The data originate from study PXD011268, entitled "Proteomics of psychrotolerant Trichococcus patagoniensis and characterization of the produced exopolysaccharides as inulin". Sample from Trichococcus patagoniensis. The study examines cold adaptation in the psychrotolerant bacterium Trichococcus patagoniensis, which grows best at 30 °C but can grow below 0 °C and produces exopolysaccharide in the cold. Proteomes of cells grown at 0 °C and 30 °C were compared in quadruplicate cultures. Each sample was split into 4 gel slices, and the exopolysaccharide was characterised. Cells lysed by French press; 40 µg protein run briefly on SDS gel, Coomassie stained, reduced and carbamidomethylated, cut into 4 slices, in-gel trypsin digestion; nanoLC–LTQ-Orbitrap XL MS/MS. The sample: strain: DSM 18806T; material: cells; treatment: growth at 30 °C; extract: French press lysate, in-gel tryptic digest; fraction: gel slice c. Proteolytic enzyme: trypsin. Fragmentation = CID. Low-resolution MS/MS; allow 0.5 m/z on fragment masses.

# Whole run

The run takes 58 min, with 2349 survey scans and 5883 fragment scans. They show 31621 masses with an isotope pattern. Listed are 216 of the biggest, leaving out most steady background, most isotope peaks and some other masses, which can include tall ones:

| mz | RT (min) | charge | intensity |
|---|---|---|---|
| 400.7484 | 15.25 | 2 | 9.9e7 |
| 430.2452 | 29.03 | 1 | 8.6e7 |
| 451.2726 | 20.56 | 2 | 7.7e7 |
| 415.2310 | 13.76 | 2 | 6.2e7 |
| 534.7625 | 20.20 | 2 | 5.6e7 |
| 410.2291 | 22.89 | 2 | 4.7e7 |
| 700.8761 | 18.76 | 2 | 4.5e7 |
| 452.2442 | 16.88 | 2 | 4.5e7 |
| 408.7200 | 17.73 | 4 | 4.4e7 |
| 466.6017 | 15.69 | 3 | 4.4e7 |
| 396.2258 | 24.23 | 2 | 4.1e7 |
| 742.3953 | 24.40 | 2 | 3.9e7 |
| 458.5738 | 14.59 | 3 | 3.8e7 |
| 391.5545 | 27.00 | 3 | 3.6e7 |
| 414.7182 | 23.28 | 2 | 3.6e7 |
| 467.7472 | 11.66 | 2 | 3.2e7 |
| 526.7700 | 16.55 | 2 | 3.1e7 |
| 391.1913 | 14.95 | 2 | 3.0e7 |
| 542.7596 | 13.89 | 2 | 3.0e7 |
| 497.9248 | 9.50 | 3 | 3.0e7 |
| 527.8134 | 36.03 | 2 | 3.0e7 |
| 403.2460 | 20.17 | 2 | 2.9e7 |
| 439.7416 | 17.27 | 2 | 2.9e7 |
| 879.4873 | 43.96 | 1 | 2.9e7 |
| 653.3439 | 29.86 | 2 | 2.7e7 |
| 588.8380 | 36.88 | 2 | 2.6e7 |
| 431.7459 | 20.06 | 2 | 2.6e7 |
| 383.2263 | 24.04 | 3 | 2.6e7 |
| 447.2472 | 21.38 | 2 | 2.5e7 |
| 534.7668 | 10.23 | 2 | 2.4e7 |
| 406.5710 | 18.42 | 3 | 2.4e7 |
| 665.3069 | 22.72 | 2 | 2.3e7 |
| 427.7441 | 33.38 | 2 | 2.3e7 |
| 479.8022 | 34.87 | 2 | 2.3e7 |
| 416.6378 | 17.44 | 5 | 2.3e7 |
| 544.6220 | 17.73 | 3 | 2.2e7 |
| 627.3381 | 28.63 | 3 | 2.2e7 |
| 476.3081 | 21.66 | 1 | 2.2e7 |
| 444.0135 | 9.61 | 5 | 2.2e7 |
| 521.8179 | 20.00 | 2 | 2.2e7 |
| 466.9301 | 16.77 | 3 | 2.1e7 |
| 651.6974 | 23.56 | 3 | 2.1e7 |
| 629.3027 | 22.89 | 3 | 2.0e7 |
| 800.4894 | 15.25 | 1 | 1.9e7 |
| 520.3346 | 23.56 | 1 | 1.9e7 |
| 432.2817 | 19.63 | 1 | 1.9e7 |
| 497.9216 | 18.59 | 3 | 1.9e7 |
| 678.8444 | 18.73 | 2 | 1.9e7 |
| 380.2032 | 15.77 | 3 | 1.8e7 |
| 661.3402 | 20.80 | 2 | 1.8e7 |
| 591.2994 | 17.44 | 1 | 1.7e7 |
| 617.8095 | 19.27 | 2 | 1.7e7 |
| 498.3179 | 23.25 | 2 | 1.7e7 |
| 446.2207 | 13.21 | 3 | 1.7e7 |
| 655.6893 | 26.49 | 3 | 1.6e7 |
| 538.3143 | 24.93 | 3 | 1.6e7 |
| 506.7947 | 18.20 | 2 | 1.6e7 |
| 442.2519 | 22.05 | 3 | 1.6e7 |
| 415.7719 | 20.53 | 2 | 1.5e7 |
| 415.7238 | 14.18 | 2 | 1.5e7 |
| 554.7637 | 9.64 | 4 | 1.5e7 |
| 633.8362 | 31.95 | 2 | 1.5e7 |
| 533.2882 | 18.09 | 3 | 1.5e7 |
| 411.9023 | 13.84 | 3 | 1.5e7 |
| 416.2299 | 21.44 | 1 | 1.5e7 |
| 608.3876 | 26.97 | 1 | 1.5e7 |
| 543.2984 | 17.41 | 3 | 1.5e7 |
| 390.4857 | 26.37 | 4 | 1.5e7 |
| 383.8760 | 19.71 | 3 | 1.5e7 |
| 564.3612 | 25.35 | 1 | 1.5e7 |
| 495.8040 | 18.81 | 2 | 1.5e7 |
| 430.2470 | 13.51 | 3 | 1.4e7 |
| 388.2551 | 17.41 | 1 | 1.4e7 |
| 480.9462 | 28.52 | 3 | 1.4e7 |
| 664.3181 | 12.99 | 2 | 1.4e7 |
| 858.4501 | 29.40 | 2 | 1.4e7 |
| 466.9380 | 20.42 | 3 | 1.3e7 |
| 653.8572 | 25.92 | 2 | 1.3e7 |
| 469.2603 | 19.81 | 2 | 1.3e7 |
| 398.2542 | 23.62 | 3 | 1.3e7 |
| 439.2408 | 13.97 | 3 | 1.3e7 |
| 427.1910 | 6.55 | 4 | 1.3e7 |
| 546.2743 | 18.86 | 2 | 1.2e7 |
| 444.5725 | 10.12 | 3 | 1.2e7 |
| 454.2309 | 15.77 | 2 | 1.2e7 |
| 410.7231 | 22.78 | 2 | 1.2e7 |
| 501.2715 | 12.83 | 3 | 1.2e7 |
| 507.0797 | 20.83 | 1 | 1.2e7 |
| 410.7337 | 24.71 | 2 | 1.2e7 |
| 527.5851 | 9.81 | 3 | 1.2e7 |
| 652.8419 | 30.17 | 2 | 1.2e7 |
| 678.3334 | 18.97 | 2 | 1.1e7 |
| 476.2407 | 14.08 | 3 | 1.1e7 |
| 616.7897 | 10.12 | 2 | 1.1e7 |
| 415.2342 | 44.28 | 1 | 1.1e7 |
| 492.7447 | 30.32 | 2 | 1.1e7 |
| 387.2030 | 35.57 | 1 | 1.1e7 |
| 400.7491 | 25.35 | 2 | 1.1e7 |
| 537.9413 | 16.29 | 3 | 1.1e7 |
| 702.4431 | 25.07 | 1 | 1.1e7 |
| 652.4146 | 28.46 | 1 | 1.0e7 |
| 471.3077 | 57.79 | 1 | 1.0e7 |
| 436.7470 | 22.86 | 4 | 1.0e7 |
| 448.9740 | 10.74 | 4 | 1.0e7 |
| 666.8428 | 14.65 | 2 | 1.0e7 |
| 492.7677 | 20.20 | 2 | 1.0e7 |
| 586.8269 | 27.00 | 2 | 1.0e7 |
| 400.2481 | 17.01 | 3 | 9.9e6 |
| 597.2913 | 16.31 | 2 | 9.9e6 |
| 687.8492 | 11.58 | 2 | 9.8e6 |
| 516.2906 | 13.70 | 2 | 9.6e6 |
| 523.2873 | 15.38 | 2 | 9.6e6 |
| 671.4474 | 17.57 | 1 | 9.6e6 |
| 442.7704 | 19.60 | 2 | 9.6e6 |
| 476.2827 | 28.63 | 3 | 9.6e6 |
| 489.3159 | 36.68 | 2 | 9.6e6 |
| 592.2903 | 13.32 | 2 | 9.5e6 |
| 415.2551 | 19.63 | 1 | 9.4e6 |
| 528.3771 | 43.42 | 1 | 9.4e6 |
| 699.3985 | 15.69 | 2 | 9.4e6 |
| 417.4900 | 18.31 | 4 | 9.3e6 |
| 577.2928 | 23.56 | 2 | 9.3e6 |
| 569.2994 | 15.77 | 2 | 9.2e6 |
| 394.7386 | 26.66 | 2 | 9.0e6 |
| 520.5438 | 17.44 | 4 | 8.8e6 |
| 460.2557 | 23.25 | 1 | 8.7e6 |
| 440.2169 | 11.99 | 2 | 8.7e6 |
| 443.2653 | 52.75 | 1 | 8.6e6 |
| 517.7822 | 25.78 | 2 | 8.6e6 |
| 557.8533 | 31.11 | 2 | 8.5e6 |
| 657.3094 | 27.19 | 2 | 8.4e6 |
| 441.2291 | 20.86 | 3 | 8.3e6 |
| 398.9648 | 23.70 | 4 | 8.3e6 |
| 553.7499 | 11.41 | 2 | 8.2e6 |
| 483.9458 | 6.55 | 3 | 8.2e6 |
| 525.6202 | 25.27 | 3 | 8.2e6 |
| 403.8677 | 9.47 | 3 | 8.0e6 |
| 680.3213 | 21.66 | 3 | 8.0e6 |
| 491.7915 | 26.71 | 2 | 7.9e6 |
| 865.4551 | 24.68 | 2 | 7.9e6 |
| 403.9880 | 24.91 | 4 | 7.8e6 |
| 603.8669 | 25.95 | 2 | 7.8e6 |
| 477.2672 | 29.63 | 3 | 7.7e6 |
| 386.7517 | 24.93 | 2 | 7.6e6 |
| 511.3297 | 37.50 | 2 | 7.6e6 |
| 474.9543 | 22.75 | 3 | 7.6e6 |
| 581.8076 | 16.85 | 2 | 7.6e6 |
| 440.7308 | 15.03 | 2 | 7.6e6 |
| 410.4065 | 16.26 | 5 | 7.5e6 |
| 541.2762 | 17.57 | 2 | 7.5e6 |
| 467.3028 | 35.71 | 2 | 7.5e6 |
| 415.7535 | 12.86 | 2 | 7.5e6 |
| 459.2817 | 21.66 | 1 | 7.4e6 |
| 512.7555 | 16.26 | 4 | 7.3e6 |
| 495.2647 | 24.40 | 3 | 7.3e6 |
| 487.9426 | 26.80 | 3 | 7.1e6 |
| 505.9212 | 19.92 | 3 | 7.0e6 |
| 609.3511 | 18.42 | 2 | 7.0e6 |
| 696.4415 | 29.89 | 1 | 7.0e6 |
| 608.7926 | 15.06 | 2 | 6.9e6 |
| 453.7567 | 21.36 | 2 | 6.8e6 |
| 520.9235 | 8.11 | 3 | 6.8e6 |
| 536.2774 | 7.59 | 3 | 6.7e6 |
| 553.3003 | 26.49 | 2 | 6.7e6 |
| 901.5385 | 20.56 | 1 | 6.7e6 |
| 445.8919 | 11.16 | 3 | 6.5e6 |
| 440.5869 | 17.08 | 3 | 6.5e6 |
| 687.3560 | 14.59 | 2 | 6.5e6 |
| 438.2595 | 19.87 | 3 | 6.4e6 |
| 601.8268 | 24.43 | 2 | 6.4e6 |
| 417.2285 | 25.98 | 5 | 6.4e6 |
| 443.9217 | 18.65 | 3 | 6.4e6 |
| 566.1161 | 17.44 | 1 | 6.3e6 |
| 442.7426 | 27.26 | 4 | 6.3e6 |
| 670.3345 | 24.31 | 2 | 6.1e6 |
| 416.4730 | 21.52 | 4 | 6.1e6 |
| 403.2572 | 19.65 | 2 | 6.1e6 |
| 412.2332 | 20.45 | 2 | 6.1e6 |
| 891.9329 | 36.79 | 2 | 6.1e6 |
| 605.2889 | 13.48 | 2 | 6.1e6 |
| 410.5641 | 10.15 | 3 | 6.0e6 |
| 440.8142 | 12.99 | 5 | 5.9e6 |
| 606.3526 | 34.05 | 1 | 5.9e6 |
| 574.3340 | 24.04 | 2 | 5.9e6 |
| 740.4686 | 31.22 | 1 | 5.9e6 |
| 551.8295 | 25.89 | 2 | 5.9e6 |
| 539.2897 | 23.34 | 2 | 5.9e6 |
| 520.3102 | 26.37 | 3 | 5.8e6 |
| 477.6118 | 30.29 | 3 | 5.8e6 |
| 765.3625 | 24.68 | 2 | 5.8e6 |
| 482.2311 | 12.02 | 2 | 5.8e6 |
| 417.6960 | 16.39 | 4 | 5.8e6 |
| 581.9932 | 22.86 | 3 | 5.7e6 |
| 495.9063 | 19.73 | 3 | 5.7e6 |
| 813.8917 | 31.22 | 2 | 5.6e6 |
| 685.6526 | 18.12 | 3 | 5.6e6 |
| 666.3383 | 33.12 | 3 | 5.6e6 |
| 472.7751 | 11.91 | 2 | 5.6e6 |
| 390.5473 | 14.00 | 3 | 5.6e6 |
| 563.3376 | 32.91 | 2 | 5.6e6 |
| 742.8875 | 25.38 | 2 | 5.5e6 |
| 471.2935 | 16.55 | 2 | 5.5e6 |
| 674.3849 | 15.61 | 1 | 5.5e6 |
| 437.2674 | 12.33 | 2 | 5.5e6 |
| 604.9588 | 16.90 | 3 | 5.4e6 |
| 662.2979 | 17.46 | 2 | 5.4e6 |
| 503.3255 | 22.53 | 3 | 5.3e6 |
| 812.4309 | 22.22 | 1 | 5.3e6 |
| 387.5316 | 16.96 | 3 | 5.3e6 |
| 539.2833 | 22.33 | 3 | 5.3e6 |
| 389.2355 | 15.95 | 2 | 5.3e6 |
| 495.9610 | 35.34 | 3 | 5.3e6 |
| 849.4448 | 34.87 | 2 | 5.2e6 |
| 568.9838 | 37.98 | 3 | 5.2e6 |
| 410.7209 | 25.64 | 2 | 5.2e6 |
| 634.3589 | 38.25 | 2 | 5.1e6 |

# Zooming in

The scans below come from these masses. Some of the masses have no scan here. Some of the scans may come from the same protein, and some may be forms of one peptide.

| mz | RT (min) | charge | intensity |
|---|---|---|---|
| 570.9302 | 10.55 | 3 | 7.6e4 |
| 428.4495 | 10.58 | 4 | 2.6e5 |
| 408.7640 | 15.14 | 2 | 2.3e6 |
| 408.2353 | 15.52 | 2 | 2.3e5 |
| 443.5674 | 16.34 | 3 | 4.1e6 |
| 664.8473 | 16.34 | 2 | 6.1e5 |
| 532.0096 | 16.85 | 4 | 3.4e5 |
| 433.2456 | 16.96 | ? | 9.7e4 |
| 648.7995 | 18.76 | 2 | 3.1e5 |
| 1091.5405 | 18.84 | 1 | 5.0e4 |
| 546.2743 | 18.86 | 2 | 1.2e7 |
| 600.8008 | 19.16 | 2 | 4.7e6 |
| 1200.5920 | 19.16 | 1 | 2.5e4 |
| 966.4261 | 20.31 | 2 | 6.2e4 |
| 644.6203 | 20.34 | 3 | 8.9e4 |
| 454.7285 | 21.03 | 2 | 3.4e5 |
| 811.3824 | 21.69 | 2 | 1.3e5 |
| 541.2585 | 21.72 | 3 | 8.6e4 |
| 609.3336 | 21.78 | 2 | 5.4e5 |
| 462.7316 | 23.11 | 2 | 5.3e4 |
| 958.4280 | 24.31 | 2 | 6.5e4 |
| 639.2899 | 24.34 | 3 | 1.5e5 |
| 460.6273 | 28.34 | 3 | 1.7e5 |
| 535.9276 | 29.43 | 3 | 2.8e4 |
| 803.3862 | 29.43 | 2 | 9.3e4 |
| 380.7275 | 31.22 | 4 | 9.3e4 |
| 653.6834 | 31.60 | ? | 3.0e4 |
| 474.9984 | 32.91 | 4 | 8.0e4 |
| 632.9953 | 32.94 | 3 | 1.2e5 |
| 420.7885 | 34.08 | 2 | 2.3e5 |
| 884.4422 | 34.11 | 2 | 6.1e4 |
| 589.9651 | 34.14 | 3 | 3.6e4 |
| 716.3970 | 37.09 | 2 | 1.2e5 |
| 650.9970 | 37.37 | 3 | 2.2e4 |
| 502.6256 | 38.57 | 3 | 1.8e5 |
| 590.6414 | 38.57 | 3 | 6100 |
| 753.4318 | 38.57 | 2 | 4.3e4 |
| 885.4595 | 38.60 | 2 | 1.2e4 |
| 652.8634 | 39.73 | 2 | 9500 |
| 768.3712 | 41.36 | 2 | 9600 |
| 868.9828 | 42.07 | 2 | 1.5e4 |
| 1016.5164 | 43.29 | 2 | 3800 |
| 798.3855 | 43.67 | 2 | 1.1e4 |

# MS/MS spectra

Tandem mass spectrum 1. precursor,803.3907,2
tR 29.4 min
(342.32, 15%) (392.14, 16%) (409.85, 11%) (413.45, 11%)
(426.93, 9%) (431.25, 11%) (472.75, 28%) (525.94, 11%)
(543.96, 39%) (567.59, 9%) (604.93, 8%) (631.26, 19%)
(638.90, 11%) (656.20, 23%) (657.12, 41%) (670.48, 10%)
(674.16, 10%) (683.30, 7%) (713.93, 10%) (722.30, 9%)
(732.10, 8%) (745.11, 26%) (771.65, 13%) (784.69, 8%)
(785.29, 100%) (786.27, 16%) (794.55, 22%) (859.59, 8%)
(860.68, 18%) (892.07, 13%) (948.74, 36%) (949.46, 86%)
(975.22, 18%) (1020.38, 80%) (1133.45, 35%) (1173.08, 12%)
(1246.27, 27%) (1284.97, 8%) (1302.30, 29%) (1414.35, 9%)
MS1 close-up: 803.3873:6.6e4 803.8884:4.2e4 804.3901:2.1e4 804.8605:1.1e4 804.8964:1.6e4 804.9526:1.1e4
Annotated peaks: y5 at 631.26, y6 at 745.11, y7 at 892.07, y8 at 949.46, y9 at 1020.38, y10 at 1133.45, y11 at 1246.27, b6 at 657.12, b7 at 713.93, b9 at 975.22, b12 at 1302.30, b13-NH3 at 1414.35
Sequences that fit:
* IDMIIAGM[+15.9949]NPTEER	almost certain, 99%
Protein: Amino acid ABC transporter substrate-binding protein (PAAT family) (C8U37_11459, A0A2T5IHJ0)

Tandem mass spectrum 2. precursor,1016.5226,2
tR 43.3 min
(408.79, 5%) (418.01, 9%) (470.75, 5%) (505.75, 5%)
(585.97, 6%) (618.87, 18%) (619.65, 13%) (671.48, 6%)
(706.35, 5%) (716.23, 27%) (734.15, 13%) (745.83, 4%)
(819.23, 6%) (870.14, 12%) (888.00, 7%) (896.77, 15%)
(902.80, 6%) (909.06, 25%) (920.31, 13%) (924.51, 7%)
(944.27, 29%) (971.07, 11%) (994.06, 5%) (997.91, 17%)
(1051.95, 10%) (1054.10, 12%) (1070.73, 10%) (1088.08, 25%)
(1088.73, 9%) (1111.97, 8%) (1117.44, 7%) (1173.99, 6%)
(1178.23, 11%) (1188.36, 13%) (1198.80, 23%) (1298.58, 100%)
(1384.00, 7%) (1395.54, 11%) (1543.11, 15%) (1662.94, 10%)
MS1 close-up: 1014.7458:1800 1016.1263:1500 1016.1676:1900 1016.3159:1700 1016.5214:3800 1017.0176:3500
Annotated peaks: y5 at 618.87, y7 at 819.23, y8 at 920.31, y10 at 1088.08, y12 at 1298.58, b7 at 734.15, b9 at 944.27, b7-H2O at 716.23, b14-H2O at 1395.54
Sequences that fit:
* SAAYLDLPLPATAESIEDR	highly likely, 90%
Protein: Branched-chain amino acid aminotransferase (C8U37_12511, A0A2T5IAU0)

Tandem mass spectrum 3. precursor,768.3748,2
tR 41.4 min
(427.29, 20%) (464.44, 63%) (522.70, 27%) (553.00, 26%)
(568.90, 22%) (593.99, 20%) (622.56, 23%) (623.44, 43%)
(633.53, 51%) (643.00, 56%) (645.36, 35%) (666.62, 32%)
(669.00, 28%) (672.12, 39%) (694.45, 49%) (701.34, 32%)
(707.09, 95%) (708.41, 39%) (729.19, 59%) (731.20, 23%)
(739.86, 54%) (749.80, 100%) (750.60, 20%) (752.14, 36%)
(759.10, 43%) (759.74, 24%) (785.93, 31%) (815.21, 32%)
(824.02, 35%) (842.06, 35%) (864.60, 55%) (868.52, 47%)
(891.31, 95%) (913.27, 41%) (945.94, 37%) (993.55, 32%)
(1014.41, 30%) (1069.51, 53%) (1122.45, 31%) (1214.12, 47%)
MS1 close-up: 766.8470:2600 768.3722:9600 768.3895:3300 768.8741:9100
Annotated peaks: y5 at 623.44, y6 at 694.45, y8 at 864.60, y9 at 993.55, y10 at 1122.45, b5 at 672.12, b6 at 729.19, b8 at 913.27, b9 at 1014.41, y10-H2O++ at 553.00, p-H2O++ at 759.10
Sequences that fit:
* SYYEEGIATSLFR	almost certain, 99%
Protein: Branched-chain amino acid aminotransferase (C8U37_12511, A0A2T5IAU0)

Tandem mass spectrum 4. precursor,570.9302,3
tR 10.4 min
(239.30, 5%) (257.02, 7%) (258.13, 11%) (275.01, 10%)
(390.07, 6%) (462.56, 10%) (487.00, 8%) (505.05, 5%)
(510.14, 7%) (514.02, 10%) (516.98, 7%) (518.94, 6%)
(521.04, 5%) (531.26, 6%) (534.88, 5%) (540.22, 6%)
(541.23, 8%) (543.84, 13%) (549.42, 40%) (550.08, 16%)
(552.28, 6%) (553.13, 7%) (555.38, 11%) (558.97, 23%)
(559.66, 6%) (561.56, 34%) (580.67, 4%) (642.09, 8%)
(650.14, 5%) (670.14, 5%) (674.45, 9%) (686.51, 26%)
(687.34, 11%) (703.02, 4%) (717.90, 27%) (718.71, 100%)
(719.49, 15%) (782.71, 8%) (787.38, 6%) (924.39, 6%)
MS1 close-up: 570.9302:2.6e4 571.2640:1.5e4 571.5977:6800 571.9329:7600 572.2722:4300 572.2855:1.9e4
Annotated peaks: y2 at 275.01, y4 at 553.13, y5 at 650.14, y11++ at 717.90, b5 at 674.45, b8++ at 531.26, b11++ at 718.71, y2-NH3 at 258.13, y7++ or b7++ at 462.56, b12++ or y12++ at 782.71
Sequences that fit:
* M[+15.9949]EIM[+15.9949]HIHHPYDQK	almost certain, 99%
Protein: Riboflavin biosynthesis protein (C8U37_10799, A0A2T5ILN9)

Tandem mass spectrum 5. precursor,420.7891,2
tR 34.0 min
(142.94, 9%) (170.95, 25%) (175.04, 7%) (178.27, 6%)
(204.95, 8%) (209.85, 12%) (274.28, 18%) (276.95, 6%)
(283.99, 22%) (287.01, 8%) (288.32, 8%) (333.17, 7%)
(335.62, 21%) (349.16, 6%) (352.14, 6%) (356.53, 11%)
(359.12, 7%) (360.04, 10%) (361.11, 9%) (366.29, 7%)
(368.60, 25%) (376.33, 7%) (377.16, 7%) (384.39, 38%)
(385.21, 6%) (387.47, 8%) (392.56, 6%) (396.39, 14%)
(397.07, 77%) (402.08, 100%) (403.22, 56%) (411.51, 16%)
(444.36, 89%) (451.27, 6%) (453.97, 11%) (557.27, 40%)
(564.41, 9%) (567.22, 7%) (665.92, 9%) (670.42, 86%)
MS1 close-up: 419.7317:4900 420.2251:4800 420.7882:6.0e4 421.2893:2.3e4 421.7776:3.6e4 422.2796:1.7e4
Annotated peaks: y1 at 175.04, y2 at 274.28, y4 at 444.36, y5 at 557.27, y6 at 670.42, y6++ at 335.62, b2 at 170.95, b3 at 283.99, b4 at 397.07, b5 at 453.97, b6 at 567.22, a2 at 142.94, p-H2O++ at 411.51
Sequences that fit:
* AVLLGIVR	almost certain, 99%
Protein: Branched-chain amino acid aminotransferase (C8U37_12511, A0A2T5IAU0)

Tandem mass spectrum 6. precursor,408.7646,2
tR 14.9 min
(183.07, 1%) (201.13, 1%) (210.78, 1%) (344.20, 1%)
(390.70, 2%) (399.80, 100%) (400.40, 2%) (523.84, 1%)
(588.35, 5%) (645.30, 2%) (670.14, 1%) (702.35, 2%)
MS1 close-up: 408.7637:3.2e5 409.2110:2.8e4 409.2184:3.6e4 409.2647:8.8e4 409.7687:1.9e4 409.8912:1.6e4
Annotated peaks: y5 at 588.35, a2 at 201.13, p-H2O++ at 399.80
Sequences that fit:
* EVSILKK	almost certain, 99%
Protein: Small ribosomal subunit protein uS2 (rpsB, A0A2T5IKB4)

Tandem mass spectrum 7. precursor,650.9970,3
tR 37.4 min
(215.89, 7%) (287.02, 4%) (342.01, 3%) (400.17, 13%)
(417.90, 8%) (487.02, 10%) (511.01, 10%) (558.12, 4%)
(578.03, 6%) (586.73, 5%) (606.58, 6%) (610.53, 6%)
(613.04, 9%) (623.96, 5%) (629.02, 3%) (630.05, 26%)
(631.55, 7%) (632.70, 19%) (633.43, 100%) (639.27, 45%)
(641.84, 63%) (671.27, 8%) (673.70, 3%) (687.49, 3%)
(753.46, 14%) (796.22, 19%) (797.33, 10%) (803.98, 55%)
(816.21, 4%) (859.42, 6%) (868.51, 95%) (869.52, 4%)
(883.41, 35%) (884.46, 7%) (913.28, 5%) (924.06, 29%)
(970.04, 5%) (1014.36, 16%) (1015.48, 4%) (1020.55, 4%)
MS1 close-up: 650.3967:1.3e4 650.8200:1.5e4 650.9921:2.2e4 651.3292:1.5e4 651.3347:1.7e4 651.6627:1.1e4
Annotated peaks: y6 at 687.49, y9 at 1020.55, y9++ at 511.01, y13++ at 753.46, y14++ at 803.98, y15++ at 868.51, y16+++ at 613.04, b11++ at 632.70, y15-H2O++ at 859.42, b6-H2O at 671.27
Sequences that fit:
* NTETNEIEGFEIDIAKK	highly likely, 90%
Protein: Amino acid ABC transporter substrate-binding protein (PAAT family) (C8U37_11425, A0A2T5IHG3)

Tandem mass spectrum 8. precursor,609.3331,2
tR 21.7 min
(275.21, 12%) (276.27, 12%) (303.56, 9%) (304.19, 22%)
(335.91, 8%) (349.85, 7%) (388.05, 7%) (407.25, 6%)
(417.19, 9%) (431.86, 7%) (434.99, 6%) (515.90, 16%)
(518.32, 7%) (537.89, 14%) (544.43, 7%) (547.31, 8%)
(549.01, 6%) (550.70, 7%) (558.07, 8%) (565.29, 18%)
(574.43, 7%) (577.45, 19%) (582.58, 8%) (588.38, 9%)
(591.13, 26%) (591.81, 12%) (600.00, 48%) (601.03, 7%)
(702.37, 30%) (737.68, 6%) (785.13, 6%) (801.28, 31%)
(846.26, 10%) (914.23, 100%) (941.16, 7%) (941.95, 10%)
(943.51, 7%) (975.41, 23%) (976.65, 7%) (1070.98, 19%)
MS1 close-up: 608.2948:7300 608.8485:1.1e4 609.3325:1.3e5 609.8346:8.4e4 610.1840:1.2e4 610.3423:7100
Annotated peaks: y2 at 275.21, y3 at 388.05, y5 at 588.38, y6 at 702.37, y7 at 801.28, y8 at 914.23, b3 at 304.19, b4 at 417.19, b9 at 943.51, a3 at 276.27, p-H2O++ at 600.00
Sequences that fit:
* M[+15.9949]GVLVNEAIQK	almost certain, 99%
Protein: Phosphate-specific transport system accessory protein PhoU (C8U37_106143, A0A2T5IMG2)

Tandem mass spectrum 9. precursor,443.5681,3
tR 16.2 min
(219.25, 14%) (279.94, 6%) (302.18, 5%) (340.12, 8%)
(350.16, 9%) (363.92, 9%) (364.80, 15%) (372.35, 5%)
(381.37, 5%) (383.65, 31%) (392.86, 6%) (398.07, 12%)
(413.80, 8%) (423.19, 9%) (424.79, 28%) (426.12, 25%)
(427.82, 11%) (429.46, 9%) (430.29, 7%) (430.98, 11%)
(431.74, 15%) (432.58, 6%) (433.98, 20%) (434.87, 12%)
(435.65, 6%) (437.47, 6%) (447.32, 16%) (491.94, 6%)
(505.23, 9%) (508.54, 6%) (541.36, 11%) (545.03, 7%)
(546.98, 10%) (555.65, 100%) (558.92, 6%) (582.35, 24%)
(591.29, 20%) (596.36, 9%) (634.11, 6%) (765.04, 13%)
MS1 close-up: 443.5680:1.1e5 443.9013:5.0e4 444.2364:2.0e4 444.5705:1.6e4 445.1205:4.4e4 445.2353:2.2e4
Annotated peaks: y4 at 447.32, y7++ at 383.65, y9++ at 505.23, y10++ at 555.65, y11++ at 591.29, b2 at 219.25, b6++ at 363.92, y10-H2O++ at 546.98
Sequences that fit:
* FATQDYGVATKK	almost certain, 99%
Protein: Amino acid ABC transporter substrate-binding protein (PAAT family) (C8U37_11425, A0A2T5IHG3)

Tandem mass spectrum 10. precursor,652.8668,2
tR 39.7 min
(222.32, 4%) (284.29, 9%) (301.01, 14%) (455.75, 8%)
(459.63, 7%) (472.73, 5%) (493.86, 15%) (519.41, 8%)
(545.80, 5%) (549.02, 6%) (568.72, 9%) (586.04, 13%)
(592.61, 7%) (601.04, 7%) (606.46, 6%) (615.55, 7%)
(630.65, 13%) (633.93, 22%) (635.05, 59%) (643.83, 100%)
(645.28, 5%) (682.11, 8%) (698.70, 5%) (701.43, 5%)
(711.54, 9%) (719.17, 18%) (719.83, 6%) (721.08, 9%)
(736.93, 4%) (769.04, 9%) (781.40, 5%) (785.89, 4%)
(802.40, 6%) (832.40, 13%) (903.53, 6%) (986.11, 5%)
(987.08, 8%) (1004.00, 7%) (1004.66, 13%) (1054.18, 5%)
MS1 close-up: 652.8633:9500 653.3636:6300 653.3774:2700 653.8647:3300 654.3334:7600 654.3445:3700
Annotated peaks: y5 at 519.41, y7 at 719.17, y8 at 832.40, y9 at 903.53, y10 at 1004.66, b2 at 301.01, b5 at 586.04, y7-H2O at 701.43, y10-H2O++ at 493.86, b6-NH3 at 682.11, p-H2O++ at 643.83
Sequences that fit:
* WNTAILSLTTGK	almost certain, 99%
Protein: Amino acid ABC transporter substrate-binding protein (PAAT family) (C8U37_11459, A0A2T5IHJ0)

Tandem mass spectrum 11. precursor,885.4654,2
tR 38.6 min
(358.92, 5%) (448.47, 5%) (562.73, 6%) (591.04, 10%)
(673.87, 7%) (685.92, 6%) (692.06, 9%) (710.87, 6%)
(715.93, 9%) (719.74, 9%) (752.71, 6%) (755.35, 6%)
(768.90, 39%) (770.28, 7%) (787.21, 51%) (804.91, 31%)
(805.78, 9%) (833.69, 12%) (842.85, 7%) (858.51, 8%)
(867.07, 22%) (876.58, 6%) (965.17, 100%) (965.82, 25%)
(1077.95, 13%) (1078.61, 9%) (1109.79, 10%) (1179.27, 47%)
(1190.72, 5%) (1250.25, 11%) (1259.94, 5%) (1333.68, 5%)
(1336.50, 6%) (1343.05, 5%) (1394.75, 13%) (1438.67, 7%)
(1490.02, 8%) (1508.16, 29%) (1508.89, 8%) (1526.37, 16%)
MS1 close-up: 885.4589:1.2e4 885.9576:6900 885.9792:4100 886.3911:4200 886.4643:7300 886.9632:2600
Annotated peaks: y8 at 965.17, y10 at 1179.27, y11 at 1250.25, y13 at 1438.67, y13++ at 719.74, y14++ at 755.35, b6 at 591.04, b7 at 692.06, b14 at 1526.37, b8-H2O at 787.21
Sequences that fit:
* LFASTATLPANEYFPK	highly likely, 90%
Protein: Cof subfamily protein (Haloacid dehalogenase superfamily)/HAD superfamily hydrolase (TIGR01484 family) (C8U37_1267, A0A2T5IAE8)

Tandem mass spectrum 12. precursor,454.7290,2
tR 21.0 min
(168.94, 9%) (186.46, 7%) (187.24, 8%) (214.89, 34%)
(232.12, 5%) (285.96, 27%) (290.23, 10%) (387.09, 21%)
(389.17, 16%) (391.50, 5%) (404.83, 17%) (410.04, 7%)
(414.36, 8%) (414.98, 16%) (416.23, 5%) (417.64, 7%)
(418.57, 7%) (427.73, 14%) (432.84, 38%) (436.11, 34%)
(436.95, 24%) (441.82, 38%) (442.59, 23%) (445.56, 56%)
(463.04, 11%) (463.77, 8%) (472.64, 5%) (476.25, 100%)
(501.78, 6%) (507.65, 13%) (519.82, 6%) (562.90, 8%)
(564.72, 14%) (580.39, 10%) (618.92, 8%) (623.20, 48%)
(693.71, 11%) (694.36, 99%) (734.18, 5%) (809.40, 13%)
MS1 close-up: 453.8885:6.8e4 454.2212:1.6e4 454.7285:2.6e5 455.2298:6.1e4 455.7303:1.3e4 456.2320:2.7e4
Annotated peaks: y2 at 290.23, y3 at 389.17, y4 at 476.25, y5 at 623.20, y6 at 694.36, y7 at 809.40, b2 at 214.89, b3 at 285.96, b7 at 734.18, a2 at 187.24, p-H2O++ at 445.56
Sequences that fit:
* VDAFSVDR	almost certain, 99%
Protein: Amino acid ABC transporter substrate-binding protein (PAAT family) (C8U37_11425, A0A2T5IHG3)

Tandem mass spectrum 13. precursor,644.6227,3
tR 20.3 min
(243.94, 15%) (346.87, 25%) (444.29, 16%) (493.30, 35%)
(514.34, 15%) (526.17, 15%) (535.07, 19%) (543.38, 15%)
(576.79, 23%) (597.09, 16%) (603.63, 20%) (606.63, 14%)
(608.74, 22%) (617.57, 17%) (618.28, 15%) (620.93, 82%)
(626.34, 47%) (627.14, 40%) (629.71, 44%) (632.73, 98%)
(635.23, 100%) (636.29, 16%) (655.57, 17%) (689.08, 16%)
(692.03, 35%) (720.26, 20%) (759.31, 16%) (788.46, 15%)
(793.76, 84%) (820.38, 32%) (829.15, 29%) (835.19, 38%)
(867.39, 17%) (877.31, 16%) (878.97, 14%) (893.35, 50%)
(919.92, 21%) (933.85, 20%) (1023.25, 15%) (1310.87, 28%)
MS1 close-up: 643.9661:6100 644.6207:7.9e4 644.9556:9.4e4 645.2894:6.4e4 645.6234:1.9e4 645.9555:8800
Annotated peaks: y4 at 493.30, y7 at 835.19, y14++ at 788.46, b7 at 692.03, b9 at 877.31, b12++ at 606.63, b15++ at 793.76, b16++ at 829.15, b17++ at 893.35, b16-H2O++ at 820.38, y5 or y11++ at 620.93, y6 or b14++ at 720.26
Sequences that fit:
* IDGADGYANGYDVQM[+15.9949]AQK	highly likely, 90%
Protein: Amino acid ABC transporter substrate-binding protein (PAAT family) (C8U37_101212, A0A2T5IRC8)

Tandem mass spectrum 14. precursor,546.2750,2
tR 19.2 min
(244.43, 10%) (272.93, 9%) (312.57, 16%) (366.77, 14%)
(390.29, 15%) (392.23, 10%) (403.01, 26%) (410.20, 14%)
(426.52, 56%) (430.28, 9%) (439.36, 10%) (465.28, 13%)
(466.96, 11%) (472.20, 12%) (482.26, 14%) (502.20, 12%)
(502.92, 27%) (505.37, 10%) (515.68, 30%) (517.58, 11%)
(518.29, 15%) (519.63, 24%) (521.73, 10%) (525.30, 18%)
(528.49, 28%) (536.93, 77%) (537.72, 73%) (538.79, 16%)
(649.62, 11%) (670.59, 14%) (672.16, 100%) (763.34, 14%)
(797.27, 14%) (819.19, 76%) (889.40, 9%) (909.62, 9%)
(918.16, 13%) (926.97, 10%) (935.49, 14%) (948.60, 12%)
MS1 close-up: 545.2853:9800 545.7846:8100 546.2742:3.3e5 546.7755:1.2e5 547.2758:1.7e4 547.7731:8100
Annotated peaks: y3 at 426.52, y4 at 525.30, y5 at 672.16, y6 at 819.19, y6++ at 410.20, y8++ at 502.92, b3 at 272.93, b7-NH3 at 763.34, p-H2O++ at 536.93
Sequences that fit:
* SGQFFVNHR	almost certain, 99%
Protein: Small ribosomal subunit protein uS2 (rpsB, A0A2T5IKB4)

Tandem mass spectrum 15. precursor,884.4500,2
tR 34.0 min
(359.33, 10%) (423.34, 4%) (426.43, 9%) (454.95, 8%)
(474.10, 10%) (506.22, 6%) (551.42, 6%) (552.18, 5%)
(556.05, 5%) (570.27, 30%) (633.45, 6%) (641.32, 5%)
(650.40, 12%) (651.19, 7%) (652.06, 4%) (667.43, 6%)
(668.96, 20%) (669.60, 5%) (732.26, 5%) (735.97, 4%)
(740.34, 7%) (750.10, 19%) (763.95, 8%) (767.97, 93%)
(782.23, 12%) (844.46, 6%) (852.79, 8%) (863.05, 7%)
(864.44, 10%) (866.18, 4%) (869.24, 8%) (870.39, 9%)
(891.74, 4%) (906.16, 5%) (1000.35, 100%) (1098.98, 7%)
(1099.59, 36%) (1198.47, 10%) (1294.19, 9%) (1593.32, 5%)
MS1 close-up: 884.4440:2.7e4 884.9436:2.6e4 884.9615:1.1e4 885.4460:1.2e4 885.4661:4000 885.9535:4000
Annotated peaks: y3 at 359.33, y4 at 474.10, y9 at 1000.35, y10 at 1099.59, y11 at 1198.47, b4 at 454.95, b5 at 570.27, b6 at 668.96, b7 at 767.97, b12 at 1294.19, y8-H2O at 869.24, y8-NH3 at 870.39, b7-H2O at 750.10, a6 at 641.32, a7 at 740.34
Sequences that fit:
* PDEIDVVIPSNDDAIR	highly likely, 90%
Protein: Small ribosomal subunit protein uS2 (rpsB, A0A2T5IKB4)

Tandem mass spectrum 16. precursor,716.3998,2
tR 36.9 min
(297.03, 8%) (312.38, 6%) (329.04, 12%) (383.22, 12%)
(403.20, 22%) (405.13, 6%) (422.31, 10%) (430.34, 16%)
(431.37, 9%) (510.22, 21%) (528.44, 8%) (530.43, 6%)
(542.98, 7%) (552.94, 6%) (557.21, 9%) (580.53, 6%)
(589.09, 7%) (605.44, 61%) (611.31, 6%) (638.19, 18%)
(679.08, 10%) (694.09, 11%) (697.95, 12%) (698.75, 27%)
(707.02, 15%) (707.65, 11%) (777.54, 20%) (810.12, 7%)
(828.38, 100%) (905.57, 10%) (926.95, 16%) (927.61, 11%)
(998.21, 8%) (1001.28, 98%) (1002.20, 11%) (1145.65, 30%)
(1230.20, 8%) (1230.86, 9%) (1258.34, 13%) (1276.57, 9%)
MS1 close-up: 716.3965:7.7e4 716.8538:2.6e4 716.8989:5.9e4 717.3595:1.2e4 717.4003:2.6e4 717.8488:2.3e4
Annotated peaks: y9 at 1001.28, b5 at 528.44, b9 at 927.61, b5-H2O at 510.22, b6-H2O at 611.31, a4 at 403.20, p-H2O++ at 707.65, y9 M+1 at 1002.20
Sequences that fit:
* LLGFPTANIQTEK	highly likely, 90%
Protein: Riboflavin biosynthesis protein (C8U37_10799, A0A2T5ILN9)

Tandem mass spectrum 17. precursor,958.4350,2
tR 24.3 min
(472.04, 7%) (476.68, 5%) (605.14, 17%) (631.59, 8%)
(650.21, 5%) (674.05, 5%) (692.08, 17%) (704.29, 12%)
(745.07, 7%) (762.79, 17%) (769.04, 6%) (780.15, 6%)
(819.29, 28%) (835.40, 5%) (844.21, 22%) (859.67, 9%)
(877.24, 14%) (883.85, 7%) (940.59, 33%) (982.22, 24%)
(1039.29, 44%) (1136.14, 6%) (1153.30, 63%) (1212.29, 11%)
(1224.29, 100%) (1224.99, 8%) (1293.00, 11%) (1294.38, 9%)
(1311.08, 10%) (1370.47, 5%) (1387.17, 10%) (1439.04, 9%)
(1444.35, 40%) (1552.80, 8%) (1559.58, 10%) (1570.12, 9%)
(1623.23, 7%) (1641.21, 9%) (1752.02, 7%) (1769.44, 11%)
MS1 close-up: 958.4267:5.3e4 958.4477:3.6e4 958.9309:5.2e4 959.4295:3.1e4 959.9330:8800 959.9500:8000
Relative to scan 13, the neutral mass is about 15.99 Da lighter. The peaks in common include that scan's b7 and b9. Moved by the same mass, divided by the ion's charge: scan 13's y7 to 819.29, y14++ to 780.15.
Annotated peaks: y5 at 605.14, y6 at 704.29, y7 at 819.29, y8 at 982.22, y9 at 1039.29, y10 at 1153.30, y11 at 1224.29, y12 at 1387.17, y13 at 1444.35, y14 at 1559.58, y14++ at 780.15, y16++ at 844.21, b5 at 472.04, b7 at 692.08, b9 at 877.24, b12 at 1212.29, b17 at 1769.44, y10-NH3 at 1136.14, y12-NH3 at 1370.47, y16-H2O++ at 835.40, b7-H2O at 674.05, b8-H2O at 745.07, b13-NH3 at 1294.38, b16-H2O at 1623.23
Sequences that fit:
* IDGADGYANGYDVQMAQK	almost certain, 99%
Protein: Amino acid ABC transporter substrate-binding protein (PAAT family) (C8U37_101212, A0A2T5IRC8)

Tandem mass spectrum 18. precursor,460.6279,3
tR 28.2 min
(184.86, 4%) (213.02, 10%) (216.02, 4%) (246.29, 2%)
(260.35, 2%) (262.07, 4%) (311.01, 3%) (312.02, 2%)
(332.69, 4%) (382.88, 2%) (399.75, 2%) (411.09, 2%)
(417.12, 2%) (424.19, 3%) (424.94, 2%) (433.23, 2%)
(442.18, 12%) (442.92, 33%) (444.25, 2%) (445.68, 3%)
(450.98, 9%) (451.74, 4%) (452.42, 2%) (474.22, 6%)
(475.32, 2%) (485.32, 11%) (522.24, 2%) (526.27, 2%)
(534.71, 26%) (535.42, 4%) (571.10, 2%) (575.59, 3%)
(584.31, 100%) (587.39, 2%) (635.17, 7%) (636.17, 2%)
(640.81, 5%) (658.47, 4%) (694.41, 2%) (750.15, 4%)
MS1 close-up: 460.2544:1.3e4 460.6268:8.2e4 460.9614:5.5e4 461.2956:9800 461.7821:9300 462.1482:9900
Annotated peaks: y7++ at 399.75, y9++ at 485.32, y10++ at 534.71, y11++ at 584.31, y12++ at 640.81, b2 at 213.02
Sequences that fit:
* VLVVGNKVDVLPK	almost certain, 99%
Protein: Uncharacterized protein (C8U37_10199, A0A2T5IR23)

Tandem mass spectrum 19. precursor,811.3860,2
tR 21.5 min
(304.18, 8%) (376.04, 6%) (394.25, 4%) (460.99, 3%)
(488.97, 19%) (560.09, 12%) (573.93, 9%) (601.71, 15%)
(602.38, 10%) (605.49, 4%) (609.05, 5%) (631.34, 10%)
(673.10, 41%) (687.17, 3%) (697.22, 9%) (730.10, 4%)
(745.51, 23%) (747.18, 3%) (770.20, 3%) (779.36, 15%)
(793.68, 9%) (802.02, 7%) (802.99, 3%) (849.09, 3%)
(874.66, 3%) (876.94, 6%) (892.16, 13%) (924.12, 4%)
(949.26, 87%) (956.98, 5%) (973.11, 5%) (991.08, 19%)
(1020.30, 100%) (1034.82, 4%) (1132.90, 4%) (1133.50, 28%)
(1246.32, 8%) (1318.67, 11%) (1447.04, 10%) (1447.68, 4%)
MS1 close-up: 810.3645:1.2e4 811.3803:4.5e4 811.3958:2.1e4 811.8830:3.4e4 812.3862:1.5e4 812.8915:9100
Against scan 1, this peptide measures about 15.99 Da heavier. Shared peaks include that scan's y5, y7, y8, y9, y10 and y11. Shifted by that mass: scan 1's b6 to 673.10, b7 to 730.10, b9 to 991.08, b12 to 1318.67.
Annotated peaks: y2 at 304.18, y5 at 631.34, y7 at 892.16, y8 at 949.26, y9 at 1020.30, y10 at 1133.50, y11 at 1246.32, y12++ at 697.22, b3 at 376.04, b4 at 488.97, b5 at 602.38, b6 at 673.10, b7 at 730.10, b9 at 991.08, b12 at 1318.67, b13 at 1447.68, a4 at 460.99, y6 or y13-H2O++ at 745.51
Sequences that fit:
* IDM[+15.9949]IIAGM[+15.9949]NPTEER	almost certain, 99%
Protein: Amino acid ABC transporter substrate-binding protein (PAAT family) (C8U37_11459, A0A2T5IHJ0)

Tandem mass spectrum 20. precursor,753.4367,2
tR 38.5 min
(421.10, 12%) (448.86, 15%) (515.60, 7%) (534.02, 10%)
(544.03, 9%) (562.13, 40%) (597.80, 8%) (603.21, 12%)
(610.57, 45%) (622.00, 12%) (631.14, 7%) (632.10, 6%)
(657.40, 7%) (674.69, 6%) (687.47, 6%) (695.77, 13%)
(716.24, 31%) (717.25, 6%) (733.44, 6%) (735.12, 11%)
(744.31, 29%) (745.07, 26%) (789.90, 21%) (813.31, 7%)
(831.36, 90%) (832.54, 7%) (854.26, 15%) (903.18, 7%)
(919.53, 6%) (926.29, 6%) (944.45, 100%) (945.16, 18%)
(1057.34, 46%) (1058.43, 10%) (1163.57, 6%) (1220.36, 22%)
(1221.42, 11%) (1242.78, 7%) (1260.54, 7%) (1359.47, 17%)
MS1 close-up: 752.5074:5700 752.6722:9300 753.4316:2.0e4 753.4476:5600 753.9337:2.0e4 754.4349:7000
Annotated peaks: y5 at 603.21, y6 at 716.24, y7 at 831.36, y8 at 944.45, y9 at 1057.34, y10 at 1220.36, y10++ at 610.57, y12++ at 695.77, b4 at 448.86, b5 at 562.13, b8 at 903.18, b11 at 1260.54, b12 at 1359.47, y7-H2O at 813.31, y8-H2O at 926.29, b5-H2O at 544.03, a4 at 421.10, a5 at 534.02, p-H2O++ at 744.31, y6 M+1 at 717.25, y7 M+1 at 832.54, y9 M+1 at 1058.43, y10 M+1 at 1221.42
Sequences that fit:
* N[+0.9840]GIYIIDLQKTVK	almost certain, 99%
Protein: Small ribosomal subunit protein uS2 (rpsB, A0A2T5IKB4)

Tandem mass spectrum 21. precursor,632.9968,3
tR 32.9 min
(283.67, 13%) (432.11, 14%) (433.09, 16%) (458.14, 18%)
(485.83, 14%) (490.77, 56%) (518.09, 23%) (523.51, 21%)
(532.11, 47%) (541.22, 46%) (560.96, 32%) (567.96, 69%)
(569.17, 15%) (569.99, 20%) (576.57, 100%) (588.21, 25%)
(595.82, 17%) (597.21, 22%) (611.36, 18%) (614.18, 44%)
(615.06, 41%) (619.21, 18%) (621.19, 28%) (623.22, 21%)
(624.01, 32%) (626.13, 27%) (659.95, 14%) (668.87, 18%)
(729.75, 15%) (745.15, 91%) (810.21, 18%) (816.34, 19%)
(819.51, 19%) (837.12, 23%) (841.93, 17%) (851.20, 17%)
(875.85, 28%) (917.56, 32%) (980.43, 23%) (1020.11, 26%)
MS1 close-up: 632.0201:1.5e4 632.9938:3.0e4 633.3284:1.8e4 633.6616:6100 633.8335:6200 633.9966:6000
Annotated peaks: y4 at 432.11, y5 at 560.96, y7 at 745.15, y8 at 816.34, y9 at 917.56, y17+++ at 614.18, b6 at 623.22, b8 at 851.20, b9 at 980.43, b9++ at 490.77, b10++ at 541.22, b11++ at 576.57, b13++ at 668.87, b16++ at 819.51, b17++ at 875.85, b10-H2O++ at 532.11, b11-H2O++ at 567.96, b13-H2O++ at 659.95
Sequences that fit:
* GNKHDADLETAIAETALK	almost certain, 99%
Protein: Phosphate-specific transport system accessory protein PhoU (C8U37_106143, A0A2T5IMG2)

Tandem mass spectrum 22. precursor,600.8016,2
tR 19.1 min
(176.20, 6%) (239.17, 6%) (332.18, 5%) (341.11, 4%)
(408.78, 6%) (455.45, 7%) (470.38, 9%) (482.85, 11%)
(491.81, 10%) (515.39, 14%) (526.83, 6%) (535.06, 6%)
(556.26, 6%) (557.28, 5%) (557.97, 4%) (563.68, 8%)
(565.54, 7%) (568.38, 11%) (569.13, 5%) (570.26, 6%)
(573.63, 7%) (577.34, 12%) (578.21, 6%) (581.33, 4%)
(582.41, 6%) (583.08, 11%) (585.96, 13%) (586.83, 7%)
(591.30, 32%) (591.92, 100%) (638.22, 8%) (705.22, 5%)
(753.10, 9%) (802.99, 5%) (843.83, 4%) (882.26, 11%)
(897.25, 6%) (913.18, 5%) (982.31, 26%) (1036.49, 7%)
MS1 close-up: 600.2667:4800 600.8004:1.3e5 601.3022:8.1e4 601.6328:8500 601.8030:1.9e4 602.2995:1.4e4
Annotated peaks: y6 at 638.22, y7 at 753.10, y9 at 982.31, y9++ at 491.81, b8 at 882.26, y9-H2O++ at 482.85, a5 at 535.06, p-H2O++ at 591.92
Sequences that fit:
* FATQDYGVATK	almost certain, 98%
Protein: Amino acid ABC transporter substrate-binding protein (PAAT family) (C8U37_11425, A0A2T5IHG3)

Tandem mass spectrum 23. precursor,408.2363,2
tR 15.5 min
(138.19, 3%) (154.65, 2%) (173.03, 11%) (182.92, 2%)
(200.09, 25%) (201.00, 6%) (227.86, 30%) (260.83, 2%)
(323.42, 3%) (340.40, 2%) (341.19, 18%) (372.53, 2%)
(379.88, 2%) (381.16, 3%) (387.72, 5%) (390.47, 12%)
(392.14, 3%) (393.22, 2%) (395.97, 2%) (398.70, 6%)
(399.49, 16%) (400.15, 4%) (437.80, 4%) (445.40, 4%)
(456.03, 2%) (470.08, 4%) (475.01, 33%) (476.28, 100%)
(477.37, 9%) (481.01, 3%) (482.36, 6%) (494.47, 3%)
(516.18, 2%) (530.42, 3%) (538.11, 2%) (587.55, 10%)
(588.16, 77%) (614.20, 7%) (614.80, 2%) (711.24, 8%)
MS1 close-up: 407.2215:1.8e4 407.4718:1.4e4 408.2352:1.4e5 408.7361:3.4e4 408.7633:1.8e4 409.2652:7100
Annotated peaks: y4 at 475.01, y5 at 588.16, b2 at 227.86, b3 at 341.19, b4 at 470.08, a2 or y2-H2O at 200.09
Sequences that fit:
* NLIEQAK	more likely than not, 80%
Protein: 3-methyl-2-oxobutanoate hydroxymethyltransferase (panB, A0A2T5IRD2), if the peptide is right

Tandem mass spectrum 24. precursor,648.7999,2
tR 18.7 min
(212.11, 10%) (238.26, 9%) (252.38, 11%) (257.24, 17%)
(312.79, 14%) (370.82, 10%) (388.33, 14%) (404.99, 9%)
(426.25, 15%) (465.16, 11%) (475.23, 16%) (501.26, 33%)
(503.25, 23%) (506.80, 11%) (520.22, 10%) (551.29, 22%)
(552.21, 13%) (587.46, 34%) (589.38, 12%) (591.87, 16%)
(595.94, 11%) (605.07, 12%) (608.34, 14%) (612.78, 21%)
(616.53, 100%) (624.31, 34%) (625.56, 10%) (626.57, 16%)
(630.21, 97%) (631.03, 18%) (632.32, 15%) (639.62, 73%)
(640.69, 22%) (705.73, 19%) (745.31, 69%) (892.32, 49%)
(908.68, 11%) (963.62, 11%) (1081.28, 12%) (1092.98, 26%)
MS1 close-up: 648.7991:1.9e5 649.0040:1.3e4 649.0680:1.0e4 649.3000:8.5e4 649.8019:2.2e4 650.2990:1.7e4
Annotated peaks: y5 at 503.25, y6 at 632.32, y7 at 745.31, y8 at 892.32, b4 at 404.99, b5 at 552.21, p-H2O++ at 639.62
Sequences that fit:
* M[+15.9949]ADAFIEGNQGK	almost certain, 99%
Protein: Small ribosomal subunit protein uS2 (rpsB, A0A2T5IKB4)

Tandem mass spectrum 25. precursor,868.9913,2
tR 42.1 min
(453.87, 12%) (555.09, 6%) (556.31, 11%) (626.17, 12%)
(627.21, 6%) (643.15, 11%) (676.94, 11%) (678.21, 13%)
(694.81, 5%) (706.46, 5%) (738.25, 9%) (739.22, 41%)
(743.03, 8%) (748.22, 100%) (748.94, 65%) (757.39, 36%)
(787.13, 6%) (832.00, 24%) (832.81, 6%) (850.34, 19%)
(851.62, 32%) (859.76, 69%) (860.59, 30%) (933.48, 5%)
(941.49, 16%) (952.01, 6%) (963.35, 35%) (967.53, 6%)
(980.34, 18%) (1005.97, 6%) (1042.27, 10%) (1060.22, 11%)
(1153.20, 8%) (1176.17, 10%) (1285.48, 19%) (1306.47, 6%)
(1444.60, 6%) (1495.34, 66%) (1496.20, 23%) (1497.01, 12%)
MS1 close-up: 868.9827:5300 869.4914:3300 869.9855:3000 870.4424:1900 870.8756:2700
Annotated peaks: y6 at 757.39, y8 at 941.49, y9 at 1042.27, y11 at 1285.48, y13 at 1495.34, y13++ at 748.22, b9 at 980.34, b6-NH3 at 678.21, b8-NH3 at 850.34, b9-NH3 at 963.35, b10-NH3 at 1060.22, y5-NH3 or y11++ at 643.15, y6-H2O or y13-H2O++ at 739.22, p-H2O++ at 859.76, y13 M+1 at 1496.20
Sequences that fit:
* QIPINETAIPVEWVK	highly likely, 90%
Protein: Branched-chain amino acid aminotransferase (C8U37_12511, A0A2T5IAU0)

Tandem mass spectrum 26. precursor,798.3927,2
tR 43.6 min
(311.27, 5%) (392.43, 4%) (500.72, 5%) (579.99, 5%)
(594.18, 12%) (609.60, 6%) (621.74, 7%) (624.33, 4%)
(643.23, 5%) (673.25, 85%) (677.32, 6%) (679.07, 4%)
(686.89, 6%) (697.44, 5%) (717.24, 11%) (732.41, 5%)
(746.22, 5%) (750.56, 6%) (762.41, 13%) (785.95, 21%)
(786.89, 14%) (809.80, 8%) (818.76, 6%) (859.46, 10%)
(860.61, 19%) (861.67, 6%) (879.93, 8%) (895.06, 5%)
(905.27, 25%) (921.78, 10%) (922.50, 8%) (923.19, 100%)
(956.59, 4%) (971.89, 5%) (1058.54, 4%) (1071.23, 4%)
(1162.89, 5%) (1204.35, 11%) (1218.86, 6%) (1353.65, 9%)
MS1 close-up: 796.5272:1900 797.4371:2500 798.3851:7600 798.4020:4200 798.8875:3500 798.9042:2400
Annotated peaks: y7 at 673.25, y10 at 956.59, b8 at 923.19, b11 at 1204.35, b6-H2O at 679.07, b8-H2O at 905.27
Sequences that fit:
* DM[+15.9949]DFDGLIPALSTGK	almost certain, 99%
Protein: Amino acid ABC transporter substrate-binding protein (PAAT family) (C8U37_11459, A0A2T5IHJ0)

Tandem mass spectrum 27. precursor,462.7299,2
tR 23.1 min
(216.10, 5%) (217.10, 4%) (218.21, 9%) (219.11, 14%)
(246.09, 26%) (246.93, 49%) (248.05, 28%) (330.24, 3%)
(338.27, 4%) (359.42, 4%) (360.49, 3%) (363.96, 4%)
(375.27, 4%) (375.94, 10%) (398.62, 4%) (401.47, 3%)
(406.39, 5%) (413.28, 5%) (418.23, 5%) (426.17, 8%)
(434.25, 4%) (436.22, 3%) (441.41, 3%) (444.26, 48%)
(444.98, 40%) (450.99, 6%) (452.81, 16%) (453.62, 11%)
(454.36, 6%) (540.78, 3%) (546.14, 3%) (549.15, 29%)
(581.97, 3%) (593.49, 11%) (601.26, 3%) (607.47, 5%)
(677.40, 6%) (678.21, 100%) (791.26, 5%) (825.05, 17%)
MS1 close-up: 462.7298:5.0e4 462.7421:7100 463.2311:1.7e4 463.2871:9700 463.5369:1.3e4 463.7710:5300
Annotated peaks: y4 at 549.15, y5 at 678.21, y6 at 825.05, b2 at 246.93, b3 at 375.94, a2 at 219.11
Sequences that fit:
* VFEIC[+57.0215]EK	more likely than not, 65%
Protein: Branched-chain amino acid aminotransferase (C8U37_12511, A0A2T5IAU0), if the peptide is right

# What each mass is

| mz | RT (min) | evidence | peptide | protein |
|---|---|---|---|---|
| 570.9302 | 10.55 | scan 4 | M[+15.9949]EIM[+15.9949]HIHHPYDQK | Riboflavin biosynthesis protein (A0A2T5ILN9) |
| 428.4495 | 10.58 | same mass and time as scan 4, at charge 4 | M[+15.9949]EIM[+15.9949]HIHHPYDQK | Riboflavin biosynthesis protein (A0A2T5ILN9) |
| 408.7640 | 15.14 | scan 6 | EVSILKK | rpsB |
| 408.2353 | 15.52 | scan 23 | NLIEQAK (uncertain) | panB, if the peptide is right |
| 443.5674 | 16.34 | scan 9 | FATQDYGVATKK | Amino acid ABC transporter substrate-binding protein (PAAT family) (A0A2T5IHG3) |
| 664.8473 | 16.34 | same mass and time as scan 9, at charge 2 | FATQDYGVATKK | Amino acid ABC transporter substrate-binding protein (PAAT family) (A0A2T5IHG3) |
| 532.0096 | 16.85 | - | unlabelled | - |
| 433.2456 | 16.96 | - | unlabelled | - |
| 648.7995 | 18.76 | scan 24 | M[+15.9949]ADAFIEGNQGK | rpsB |
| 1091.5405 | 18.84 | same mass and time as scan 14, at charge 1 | SGQFFVNHR | rpsB |
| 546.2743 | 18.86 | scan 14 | SGQFFVNHR | rpsB |
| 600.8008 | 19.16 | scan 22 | FATQDYGVATK | Amino acid ABC transporter substrate-binding protein (PAAT family) (A0A2T5IHG3) |
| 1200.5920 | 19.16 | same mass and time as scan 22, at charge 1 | FATQDYGVATK | Amino acid ABC transporter substrate-binding protein (PAAT family) (A0A2T5IHG3) |
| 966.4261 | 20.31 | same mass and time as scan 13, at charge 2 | IDGADGYANGYDVQM[+15.9949]AQK | Amino acid ABC transporter substrate-binding protein (PAAT family) (A0A2T5IRC8) |
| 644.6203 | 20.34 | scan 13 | IDGADGYANGYDVQM[+15.9949]AQK | Amino acid ABC transporter substrate-binding protein (PAAT family) (A0A2T5IRC8) |
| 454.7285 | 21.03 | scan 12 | VDAFSVDR | Amino acid ABC transporter substrate-binding protein (PAAT family) (A0A2T5IHG3) |
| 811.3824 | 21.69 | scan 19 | IDM[+15.9949]IIAGM[+15.9949]NPTEER | Amino acid ABC transporter substrate-binding protein (PAAT family) (A0A2T5IHJ0) |
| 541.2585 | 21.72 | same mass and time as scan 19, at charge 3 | IDM[+15.9949]IIAGM[+15.9949]NPTEER | Amino acid ABC transporter substrate-binding protein (PAAT family) (A0A2T5IHJ0) |
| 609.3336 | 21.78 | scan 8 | M[+15.9949]GVLVNEAIQK | Phosphate-specific transport system accessory protein PhoU (A0A2T5IMG2) |
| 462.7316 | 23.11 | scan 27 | VFEIC[+57.0215]EK (uncertain) | Branched-chain amino acid aminotransferase (A0A2T5IAU0), if the peptide is right |
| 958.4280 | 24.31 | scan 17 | IDGADGYANGYDVQMAQK | Amino acid ABC transporter substrate-binding protein (PAAT family) (A0A2T5IRC8) |
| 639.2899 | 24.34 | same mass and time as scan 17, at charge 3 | IDGADGYANGYDVQMAQK | Amino acid ABC transporter substrate-binding protein (PAAT family) (A0A2T5IRC8) |
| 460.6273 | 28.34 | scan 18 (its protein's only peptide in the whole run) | VLVVGNKVDVLPK | Uncharacterized protein (A0A2T5IR23) (rests on one peptide) |
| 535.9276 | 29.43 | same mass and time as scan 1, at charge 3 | IDMIIAGM[+15.9949]NPTEER | Amino acid ABC transporter substrate-binding protein (PAAT family) (A0A2T5IHJ0) |
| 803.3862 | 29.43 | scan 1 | IDMIIAGM[+15.9949]NPTEER | Amino acid ABC transporter substrate-binding protein (PAAT family) (A0A2T5IHJ0) |
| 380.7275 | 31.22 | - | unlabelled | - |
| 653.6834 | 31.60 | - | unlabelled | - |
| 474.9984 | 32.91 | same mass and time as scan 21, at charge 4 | GNKHDADLETAIAETALK | Phosphate-specific transport system accessory protein PhoU (A0A2T5IMG2) |
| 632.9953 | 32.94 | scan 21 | GNKHDADLETAIAETALK | Phosphate-specific transport system accessory protein PhoU (A0A2T5IMG2) |
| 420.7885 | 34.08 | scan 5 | AVLLGIVR | Branched-chain amino acid aminotransferase (A0A2T5IAU0) |
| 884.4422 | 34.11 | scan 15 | PDEIDVVIPSNDDAIR | rpsB |
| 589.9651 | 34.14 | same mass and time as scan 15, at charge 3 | PDEIDVVIPSNDDAIR | rpsB |
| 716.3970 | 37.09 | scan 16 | LLGFPTANIQTEK | Riboflavin biosynthesis protein (A0A2T5ILN9) |
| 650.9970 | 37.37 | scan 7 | NTETNEIEGFEIDIAKK | Amino acid ABC transporter substrate-binding protein (PAAT family) (A0A2T5IHG3) |
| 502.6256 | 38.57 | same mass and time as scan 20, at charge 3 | N[+0.9840]GIYIIDLQKTVK | rpsB |
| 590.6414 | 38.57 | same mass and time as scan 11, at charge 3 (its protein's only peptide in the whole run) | LFASTATLPANEYFPK | Cof subfamily protein (Haloacid dehalogenase superfamily)/HAD superfamily hydrolase (TIGR01484 family) (A0A2T5IAE8) (rests on one peptide) |
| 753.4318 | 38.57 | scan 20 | N[+0.9840]GIYIIDLQKTVK | rpsB |
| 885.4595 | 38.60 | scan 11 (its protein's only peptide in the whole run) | LFASTATLPANEYFPK | Cof subfamily protein (Haloacid dehalogenase superfamily)/HAD superfamily hydrolase (TIGR01484 family) (A0A2T5IAE8) (rests on one peptide) |
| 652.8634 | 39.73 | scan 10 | WNTAILSLTTGK | Amino acid ABC transporter substrate-binding protein (PAAT family) (A0A2T5IHJ0) |
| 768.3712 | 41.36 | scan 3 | SYYEEGIATSLFR | Branched-chain amino acid aminotransferase (A0A2T5IAU0) |
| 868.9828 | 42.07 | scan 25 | QIPINETAIPVEWVK | Branched-chain amino acid aminotransferase (A0A2T5IAU0) |
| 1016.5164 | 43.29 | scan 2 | SAAYLDLPLPATAESIEDR | Branched-chain amino acid aminotransferase (A0A2T5IAU0) |
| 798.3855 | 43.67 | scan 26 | DM[+15.9949]DFDGLIPALSTGK | Amino acid ABC transporter substrate-binding protein (PAAT family) (A0A2T5IHJ0) |

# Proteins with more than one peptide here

- Scans 1, 10, 19 and 26: 3 peptides of Amino acid ABC transporter substrate-binding protein (PAAT family) (C8U37_11459, A0A2T5IHJ0). These scans cover residues 98-126 and 191-202 of its 282 residues.
- Scans 2, 3, 5 and 25: 4 peptides of Branched-chain amino acid aminotransferase (C8U37_12511, A0A2T5IAU0). These scans cover residues 56-74, 116-128, 191-198 and 209-223 of its 276 residues. Scan 27 may belong here too.
- Scans 4 and 16: 2 peptides of Riboflavin biosynthesis protein (C8U37_10799, A0A2T5ILN9). These scans cover residues 1-13 and 206-218 of its 320 residues.
- Scans 6, 14, 15, 20 and 24: 5 peptides of Small ribosomal subunit protein uS2 (rpsB, A0A2T5IKB4). These scans cover residues 36-48, 87-95, 133-139, 193-208 and 217-228 of its 261 residues.
- Scans 7, 9, 12 and 22: 4 peptides of Amino acid ABC transporter substrate-binding protein (PAAT family) (C8U37_11425, A0A2T5IHG3). These scans cover residues 69-85, 208-215 and 233-244 of its 277 residues.
- Scans 8 and 21: 2 peptides of Phosphate-specific transport system accessory protein PhoU (C8U37_106143, A0A2T5IMG2). These scans cover residues 19-29 and 109-126 of its 222 residues.